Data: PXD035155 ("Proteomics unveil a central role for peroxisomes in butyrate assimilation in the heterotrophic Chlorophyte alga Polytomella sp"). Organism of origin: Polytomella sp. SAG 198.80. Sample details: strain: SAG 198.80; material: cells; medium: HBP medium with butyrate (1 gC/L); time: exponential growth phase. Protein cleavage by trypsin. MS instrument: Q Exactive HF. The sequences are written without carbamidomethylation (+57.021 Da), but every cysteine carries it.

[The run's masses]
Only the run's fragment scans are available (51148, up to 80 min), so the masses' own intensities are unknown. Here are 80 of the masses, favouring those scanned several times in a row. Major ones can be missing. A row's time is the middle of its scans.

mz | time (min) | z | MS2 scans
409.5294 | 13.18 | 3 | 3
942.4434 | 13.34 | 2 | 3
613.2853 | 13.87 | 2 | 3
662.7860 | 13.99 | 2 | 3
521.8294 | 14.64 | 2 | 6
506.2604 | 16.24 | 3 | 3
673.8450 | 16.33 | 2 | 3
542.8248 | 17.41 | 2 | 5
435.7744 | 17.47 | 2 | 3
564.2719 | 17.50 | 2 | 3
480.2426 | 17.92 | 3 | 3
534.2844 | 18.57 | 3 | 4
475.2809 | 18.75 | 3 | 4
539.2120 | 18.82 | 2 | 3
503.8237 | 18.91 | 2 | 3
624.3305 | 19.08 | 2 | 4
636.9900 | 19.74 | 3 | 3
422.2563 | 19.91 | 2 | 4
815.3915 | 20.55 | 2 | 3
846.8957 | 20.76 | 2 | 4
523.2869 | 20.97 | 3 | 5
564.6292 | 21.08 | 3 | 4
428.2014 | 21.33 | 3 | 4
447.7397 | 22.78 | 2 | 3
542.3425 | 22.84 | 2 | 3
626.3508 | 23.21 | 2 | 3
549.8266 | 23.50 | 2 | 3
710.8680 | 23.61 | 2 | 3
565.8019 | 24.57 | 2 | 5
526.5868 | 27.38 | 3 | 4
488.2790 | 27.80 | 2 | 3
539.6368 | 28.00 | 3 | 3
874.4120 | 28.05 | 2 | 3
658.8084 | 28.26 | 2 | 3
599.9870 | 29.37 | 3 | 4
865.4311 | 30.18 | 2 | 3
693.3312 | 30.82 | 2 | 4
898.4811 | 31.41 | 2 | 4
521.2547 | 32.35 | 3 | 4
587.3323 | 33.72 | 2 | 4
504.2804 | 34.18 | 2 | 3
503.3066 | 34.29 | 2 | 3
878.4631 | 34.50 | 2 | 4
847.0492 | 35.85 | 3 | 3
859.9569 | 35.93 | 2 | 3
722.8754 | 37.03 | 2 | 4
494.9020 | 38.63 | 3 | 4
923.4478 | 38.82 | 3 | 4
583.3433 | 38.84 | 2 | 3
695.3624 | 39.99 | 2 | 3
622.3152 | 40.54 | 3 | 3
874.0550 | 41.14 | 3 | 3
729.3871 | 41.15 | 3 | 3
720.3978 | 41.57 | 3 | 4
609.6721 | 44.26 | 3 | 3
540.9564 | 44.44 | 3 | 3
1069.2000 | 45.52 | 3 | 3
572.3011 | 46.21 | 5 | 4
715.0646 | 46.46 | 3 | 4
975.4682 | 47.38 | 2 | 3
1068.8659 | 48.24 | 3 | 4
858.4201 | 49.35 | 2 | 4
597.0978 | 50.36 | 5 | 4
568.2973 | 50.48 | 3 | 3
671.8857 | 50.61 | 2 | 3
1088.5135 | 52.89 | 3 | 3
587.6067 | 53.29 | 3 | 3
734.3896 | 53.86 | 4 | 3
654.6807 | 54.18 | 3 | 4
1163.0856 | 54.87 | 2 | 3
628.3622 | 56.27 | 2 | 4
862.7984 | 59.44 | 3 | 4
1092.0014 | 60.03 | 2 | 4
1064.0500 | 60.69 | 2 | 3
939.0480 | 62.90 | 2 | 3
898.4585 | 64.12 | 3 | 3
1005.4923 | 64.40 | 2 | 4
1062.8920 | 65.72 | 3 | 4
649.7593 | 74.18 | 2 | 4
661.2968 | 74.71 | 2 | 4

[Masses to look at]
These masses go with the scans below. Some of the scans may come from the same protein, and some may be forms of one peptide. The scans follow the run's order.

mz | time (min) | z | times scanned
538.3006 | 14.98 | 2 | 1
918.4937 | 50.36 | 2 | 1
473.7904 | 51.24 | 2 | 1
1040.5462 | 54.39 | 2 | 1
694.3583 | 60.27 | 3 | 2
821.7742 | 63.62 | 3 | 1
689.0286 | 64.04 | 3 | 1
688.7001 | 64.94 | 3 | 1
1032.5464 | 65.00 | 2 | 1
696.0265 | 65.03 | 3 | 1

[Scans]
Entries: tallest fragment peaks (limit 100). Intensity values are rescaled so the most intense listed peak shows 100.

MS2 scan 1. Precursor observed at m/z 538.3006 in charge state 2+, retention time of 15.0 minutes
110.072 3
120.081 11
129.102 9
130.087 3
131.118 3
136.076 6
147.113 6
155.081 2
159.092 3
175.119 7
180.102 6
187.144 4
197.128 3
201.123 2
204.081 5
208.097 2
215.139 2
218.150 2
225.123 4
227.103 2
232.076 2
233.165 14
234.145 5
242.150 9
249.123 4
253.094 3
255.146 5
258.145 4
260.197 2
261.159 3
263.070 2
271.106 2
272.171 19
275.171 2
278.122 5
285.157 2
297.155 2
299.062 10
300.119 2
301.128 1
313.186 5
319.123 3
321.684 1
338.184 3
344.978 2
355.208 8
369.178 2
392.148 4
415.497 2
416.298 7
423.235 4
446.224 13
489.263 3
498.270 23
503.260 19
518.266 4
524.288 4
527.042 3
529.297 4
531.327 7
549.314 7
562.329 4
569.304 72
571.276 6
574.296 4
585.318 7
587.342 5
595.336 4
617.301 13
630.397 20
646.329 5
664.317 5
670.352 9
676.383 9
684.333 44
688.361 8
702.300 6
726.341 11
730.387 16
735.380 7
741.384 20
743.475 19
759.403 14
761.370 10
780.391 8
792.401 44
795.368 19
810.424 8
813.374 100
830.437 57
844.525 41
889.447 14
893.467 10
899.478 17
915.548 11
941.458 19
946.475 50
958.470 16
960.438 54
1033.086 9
Candidate: CATLVDKLR, probability 90%
From: 40S ribosomal protein S15 (PPAR00522_LOCUS2500, A0A7S0UPX5, Polytomella parva)
Assignments:
175.12: y(1)
204.08: a(2)
232.08: b(2)
416.30: y(3)
529.30: parent-18^2
531.33: y(4)
630.40: y(5)
743.48: y(6)
844.53: y(7)
915.55: y(8)

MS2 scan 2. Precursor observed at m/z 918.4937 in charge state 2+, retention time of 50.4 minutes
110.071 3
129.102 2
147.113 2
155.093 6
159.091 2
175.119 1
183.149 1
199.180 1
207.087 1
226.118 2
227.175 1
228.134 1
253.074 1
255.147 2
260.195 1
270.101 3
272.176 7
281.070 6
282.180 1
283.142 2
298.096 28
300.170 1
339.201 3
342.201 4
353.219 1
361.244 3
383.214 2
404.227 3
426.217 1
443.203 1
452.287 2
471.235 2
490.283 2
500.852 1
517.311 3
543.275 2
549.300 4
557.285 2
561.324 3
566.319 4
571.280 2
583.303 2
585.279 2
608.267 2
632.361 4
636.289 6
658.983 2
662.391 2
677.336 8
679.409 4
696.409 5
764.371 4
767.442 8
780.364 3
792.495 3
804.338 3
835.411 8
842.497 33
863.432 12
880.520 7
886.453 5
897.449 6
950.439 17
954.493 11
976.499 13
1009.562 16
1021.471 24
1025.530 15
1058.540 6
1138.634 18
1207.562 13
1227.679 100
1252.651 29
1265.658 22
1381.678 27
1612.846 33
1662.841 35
Candidate: LLDLENEELASLLHAR, probability 99%
From: 40S ribosomal protein S15 (PPAR00522_LOCUS2500, A0A7S0UPX5, Polytomella parva)
Assignments:
110.07: imm(H)
175.12: y(1)
199.18: a(2)
227.18: b(2)
342.20: b(3)
383.21: y(3)
566.32: b(5)-18
696.41: y(6)
767.44: y(7)
880.52: y(8)
1009.56: y(9)
1138.63: y(10)
1252.65: y(11)
1381.68: y(12)

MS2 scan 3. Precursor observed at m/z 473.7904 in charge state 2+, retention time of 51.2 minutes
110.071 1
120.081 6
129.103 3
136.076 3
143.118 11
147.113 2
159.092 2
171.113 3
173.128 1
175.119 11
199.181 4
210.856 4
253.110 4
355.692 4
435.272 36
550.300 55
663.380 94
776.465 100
Candidate: GIILDFLR, probability 99%
From: Carbohydrate kinase PfkB domain-containing protein (PPAR00522_LOCUS4051, A0A7S0YBN2, Polytomella parva)
Assignments:
120.08: imm(F)
143.12: a(2)
171.11: b(2)
175.12: y(1)
435.27: y(3)
550.30: y(4)
663.38: y(5)
776.47: y(6)

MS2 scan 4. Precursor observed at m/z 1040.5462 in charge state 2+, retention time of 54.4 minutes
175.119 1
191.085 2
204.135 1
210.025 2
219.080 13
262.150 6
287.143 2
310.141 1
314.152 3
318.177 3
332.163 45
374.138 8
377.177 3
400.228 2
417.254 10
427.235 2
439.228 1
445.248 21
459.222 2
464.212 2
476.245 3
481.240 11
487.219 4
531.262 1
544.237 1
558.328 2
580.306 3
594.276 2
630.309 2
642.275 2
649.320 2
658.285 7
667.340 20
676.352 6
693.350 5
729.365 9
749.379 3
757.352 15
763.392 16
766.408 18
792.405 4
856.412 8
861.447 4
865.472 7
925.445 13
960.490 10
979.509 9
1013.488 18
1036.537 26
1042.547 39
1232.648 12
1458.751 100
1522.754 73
Candidate: SMLIIPEM(+15.99)IGNVVSVYNGK, probability 99%
From: 40S ribosomal protein S15 (PPAR00522_LOCUS2500, A0A7S0UPX5, Polytomella parva)
Assignments:
191.09: a(2)
204.14: y(2)
219.08: b(2)
314.15: b(3)-18
318.18: y(3)
332.16: b(3)
374.14: int PEM(+15.99)
417.25: a(4)
427.24: b(4)-18
445.25: b(4)
464.21: y(4)-17
481.24: y(4)
487.22: int IPEM(+15.99)
558.33: b(5)
580.31: y(5)
649.32: y(6)-18
658.29: int PEM(+15.99)IGN
667.34: y(6)
749.38: y(7)-17
766.41: y(7)
865.47: y(8)
979.51: y(9)
1036.54: y(10)
1458.75: y(14)-64
1522.75: y(14)

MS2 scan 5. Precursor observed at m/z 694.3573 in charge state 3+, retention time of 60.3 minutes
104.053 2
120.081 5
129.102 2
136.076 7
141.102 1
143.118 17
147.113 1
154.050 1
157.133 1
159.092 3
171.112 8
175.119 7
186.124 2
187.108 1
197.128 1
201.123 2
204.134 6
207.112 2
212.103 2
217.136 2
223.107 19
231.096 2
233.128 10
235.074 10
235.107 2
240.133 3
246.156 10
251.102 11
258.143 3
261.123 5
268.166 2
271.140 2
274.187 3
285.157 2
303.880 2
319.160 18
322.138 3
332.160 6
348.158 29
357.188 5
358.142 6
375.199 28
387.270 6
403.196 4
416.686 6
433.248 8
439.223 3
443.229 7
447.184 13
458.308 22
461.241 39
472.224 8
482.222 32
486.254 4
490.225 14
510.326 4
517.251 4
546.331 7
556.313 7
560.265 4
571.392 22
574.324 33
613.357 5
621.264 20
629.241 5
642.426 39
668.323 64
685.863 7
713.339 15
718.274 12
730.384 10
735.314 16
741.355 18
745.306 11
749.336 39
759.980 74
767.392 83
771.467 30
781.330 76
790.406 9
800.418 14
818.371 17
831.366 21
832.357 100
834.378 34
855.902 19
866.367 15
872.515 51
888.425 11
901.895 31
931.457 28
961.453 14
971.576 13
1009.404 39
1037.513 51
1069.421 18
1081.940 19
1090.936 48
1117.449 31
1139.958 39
Compared with scan 4, this peptide measures about 0.97 Da heavier. The peaks in common include scan 4's y(2). Moved by the same mass: that scan's y(4) to 482.22, y(6) to 668.32, y(7) to 767.39, y(10) to 1037.51.
Candidate: SM(+15.99)LIIPEMIGNVVSVYN(+0.98)GK, probability 99%
From: 40S ribosomal protein S15 (PPAR00522_LOCUS2500, A0A7S0UPX5, Polytomella parva)
Assignments:
104.05: imm(M)
129.10: y(1)-18
136.08: imm(Y)
147.11: y(1)
186.12: y(2)-18
187.11: y(2)-17
204.13: y(2)
235.07: b(2)
271.14: int GNV
285.16: int IGN
319.16: y(3)
348.16: b(3)
358.14: int PEM
433.25: a(4)
443.23: b(4)-18
461.24: b(4)
482.22: y(4)
510.33: b(5)-64
546.33: a(5)
556.31: b(5)-18
574.32: b(5)
668.32: y(6)
767.39: y(7)
800.42: b(7)
931.46: b(8)
1037.51: y(10)

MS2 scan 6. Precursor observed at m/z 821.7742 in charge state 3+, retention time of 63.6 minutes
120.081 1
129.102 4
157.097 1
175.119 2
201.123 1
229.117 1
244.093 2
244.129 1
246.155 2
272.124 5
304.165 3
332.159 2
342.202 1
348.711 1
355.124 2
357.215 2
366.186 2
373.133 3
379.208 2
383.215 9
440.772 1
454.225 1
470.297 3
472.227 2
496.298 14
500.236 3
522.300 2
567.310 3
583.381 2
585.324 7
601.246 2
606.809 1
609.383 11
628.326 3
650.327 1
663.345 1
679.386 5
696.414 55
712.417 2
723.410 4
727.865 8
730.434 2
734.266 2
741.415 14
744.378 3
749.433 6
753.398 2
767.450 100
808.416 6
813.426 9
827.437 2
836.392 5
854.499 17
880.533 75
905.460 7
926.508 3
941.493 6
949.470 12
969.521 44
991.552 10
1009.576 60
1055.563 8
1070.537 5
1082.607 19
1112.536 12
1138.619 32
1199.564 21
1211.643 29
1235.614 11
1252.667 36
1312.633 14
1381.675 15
Against scan 2, the neutral mass is about 627.33 Da heavier. Recurring here: scan 2's y(1), y(3), y(6), y(7), y(8), y(9), y(10) and y(11). Moved by the same mass: that scan's b(2) to 854.50 (b(8) here), b(3) to 969.52 (b(9) here).
Candidate: GVDLDKLLDLENEELASLLHAR, probability 99%
From: 40S ribosomal protein S15 (PPAR00522_LOCUS2500, A0A7S0UPX5, Polytomella parva)
Assignments:
129.10: a(2)
157.10: b(2)
175.12: y(1)
201.12: int SL
229.12: int DL
244.09: int EN
244.13: a(3)
246.16: y(2)
272.12: b(3)
342.20: int LLD
348.71: y(6)^2
355.12: int ENE-18
357.22: int LDK
366.19: y(3)-17
373.13: int ENE
383.22: y(3)
440.77: y(8)^2
470.30: int LDKL
496.30: y(4)
500.24: b(5)
609.38: y(5)
628.33: b(6)
663.35: b(12)^2
679.39: y(6)-17
696.41: y(6)
727.87: b(13)^2
741.42: b(7)
749.43: y(7)-18
767.45: y(7)
854.50: b(8)
880.53: y(8)
969.52: b(9)
1009.58: y(9)
1082.61: b(10)
1138.62: y(10)
1211.64: b(11)
1252.67: y(11)

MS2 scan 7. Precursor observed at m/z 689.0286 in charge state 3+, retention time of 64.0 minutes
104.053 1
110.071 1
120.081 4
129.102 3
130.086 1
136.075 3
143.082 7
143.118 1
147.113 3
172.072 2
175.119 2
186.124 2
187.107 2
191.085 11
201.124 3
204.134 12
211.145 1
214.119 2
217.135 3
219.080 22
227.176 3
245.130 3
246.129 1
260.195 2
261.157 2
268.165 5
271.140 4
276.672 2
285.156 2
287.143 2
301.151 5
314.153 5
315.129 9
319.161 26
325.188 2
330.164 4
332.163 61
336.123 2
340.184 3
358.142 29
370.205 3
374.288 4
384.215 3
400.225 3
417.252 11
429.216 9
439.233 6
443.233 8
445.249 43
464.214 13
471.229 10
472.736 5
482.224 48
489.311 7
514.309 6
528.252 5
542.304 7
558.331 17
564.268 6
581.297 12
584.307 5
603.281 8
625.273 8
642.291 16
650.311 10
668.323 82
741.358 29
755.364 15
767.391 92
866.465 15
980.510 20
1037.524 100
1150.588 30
Compared with scan 5, this peptide measures about 15.99 Da lighter. Recurring here: scan 5's y(1), y(2), y(3), y(4), y(6), y(7) and y(10). Moved by the same mass: scan 5's b(3) to 332.16, b(4) to 445.25, b(5) to 558.33.
Candidate: SMLIIPEMIGNVVSVYN(+0.98)GK, probability 99%
From: 40S ribosomal protein S15 (PPAR00522_LOCUS2500, A0A7S0UPX5, Polytomella parva)
Assignments:
104.05: imm(M)
129.10: y(1)-18
130.09: y(1)-17
136.08: imm(Y)
147.11: y(1)
172.07: int GN
186.12: y(2)-18
187.11: y(2)-17
191.09: a(2)
204.13: y(2)
211.15: int IP
214.12: int NV
217.14: int ML-28
219.08: b(2)
227.18: int LI
245.13: int ML
271.14: int GNV
285.16: int IGN
301.15: y(3)-18
314.15: b(3)-18
319.16: y(3)
332.16: b(3)
340.18: int IPE
358.14: int PEM
417.25: a(4)
445.25: b(4)
464.21: y(4)-18
471.23: int IPEM
482.22: y(4)
528.25: int PEMIG
558.33: b(5)
564.27: y(5)-17
581.30: y(5)
642.29: int PEMIGN
650.31: y(6)-18
668.32: y(6)
767.39: y(7)
866.47: y(8)
980.51: y(9)
1037.52: y(10)

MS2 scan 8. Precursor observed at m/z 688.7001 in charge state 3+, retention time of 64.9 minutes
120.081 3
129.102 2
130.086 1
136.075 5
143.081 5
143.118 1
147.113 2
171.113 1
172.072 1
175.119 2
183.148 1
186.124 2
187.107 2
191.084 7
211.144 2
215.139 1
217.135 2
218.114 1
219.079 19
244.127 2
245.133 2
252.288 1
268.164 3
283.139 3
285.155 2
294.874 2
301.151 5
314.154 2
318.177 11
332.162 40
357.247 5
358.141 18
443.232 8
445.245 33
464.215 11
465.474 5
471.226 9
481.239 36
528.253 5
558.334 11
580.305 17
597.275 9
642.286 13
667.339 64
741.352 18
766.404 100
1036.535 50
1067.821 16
Compared with scan 7, this peptide measures about 0.99 Da lighter. The peaks in common include scan 7's b(2), b(3), b(4), b(5) and y(1). Moved by the same mass: scan 7's y(3) to 318.18, y(4) to 481.24, y(5) to 580.31, y(6) to 667.34, y(7) to 766.40.
Candidate: SMLIIPEMIGNVVSVYNGK, probability 99%
From: 40S ribosomal protein S15 (PPAR00522_LOCUS2500, A0A7S0UPX5, Polytomella parva)
Assignments:
129.10: y(1)-18
130.09: y(1)-17
136.08: imm(Y)
143.12: int IG-28
147.11: y(1)
171.11: int IG
172.07: int GN
183.15: int IP-28
186.12: y(2)-18
187.11: y(2)-17
191.08: a(2)
211.14: int IP
217.14: int ML-28
219.08: b(2)
245.13: int ML
285.16: int IGN
301.15: y(3)-17
314.15: b(3)-18
318.18: y(3)
332.16: b(3)
358.14: int PEM
445.25: b(4)
464.22: y(4)-17
471.23: int IPEM
481.24: y(4)
558.33: b(5)
580.31: y(5)
642.29: int PEMIGN
667.34: y(6)
766.40: y(7)
1036.54: y(10)

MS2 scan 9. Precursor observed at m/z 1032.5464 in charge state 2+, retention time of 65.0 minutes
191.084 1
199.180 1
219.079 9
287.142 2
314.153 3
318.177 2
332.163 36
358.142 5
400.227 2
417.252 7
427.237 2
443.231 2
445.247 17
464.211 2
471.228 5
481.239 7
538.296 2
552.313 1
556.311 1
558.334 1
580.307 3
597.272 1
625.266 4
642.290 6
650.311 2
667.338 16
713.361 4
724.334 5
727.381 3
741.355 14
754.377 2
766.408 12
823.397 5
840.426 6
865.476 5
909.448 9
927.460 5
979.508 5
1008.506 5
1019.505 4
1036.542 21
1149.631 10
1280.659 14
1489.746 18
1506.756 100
The same neutral mass as scan 8, in a different charge state and at about the same time. The peaks in common include that scan's b(4), b(5), y(3), y(4), y(5), y(6), y(7) and y(10).
Candidate: SMLIIPEMIGNVVSVYNGK, probability 99%
From: 40S ribosomal protein S15 (PPAR00522_LOCUS2500, A0A7S0UPX5, Polytomella parva)
Assignments:
191.08: a(2)
219.08: b(2)
314.15: b(3)-18
318.18: y(3)
332.16: b(3)
358.14: int PEM
417.25: a(4)
427.24: b(4)-18
445.25: b(4)
464.21: y(4)-17
471.23: int IPEM
481.24: y(4)
558.33: b(5)
580.31: y(5)
642.29: int PEMIGN
650.31: y(6)-17
667.34: y(6)
766.41: y(7)
865.48: y(8)
979.51: y(9)
1019.51: y(10)-17
1036.54: y(10)
1149.63: y(11)
1280.66: y(12)
1489.75: y(14)-17
1506.76: y(14)

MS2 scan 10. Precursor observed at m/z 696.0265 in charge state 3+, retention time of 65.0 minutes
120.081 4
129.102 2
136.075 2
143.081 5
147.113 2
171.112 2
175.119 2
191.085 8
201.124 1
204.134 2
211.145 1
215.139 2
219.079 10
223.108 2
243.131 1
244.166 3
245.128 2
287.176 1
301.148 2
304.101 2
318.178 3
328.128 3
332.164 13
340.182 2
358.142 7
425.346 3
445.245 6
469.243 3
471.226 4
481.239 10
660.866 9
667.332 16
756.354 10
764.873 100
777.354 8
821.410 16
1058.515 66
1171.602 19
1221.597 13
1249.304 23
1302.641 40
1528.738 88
Candidate: unknown

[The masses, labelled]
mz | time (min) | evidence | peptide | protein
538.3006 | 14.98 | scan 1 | CATLVDKLR | 40S ribosomal protein S15 (A0A7S0UPX5)
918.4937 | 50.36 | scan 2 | LLDLENEELASLLHAR | 40S ribosomal protein S15 (A0A7S0UPX5)
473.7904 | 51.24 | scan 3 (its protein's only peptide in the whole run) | GIILDFLR | Carbohydrate kinase PfkB domain-containing protein (A0A7S0YBN2) (rests on one peptide)
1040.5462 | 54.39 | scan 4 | SMLIIPEM(+15.99)IGNVVSVYNGK | 40S ribosomal protein S15 (A0A7S0UPX5)
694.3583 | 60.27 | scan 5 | SM(+15.99)LIIPEMIGNVVSVYN(+0.98)GK | 40S ribosomal protein S15 (A0A7S0UPX5)
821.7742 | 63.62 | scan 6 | GVDLDKLLDLENEELASLLHAR | 40S ribosomal protein S15 (A0A7S0UPX5)
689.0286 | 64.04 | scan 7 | SMLIIPEMIGNVVSVYN(+0.98)GK | 40S ribosomal protein S15 (A0A7S0UPX5)
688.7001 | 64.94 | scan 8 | SMLIIPEMIGNVVSVYNGK | 40S ribosomal protein S15 (A0A7S0UPX5)
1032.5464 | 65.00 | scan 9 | SMLIIPEMIGNVVSVYNGK | 40S ribosomal protein S15 (A0A7S0UPX5)
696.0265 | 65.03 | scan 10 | not assigned | -

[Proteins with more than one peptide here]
- Scans 1, 2, 4, 5, 6, 7, 8 and 9: 4 peptides of 40S ribosomal protein S15 (PPAR00522_LOCUS2500, A0A7S0UPX5, Polytomella parva). These scans cover residues 30-51, 64-72 and 93-111 of its 156 residues.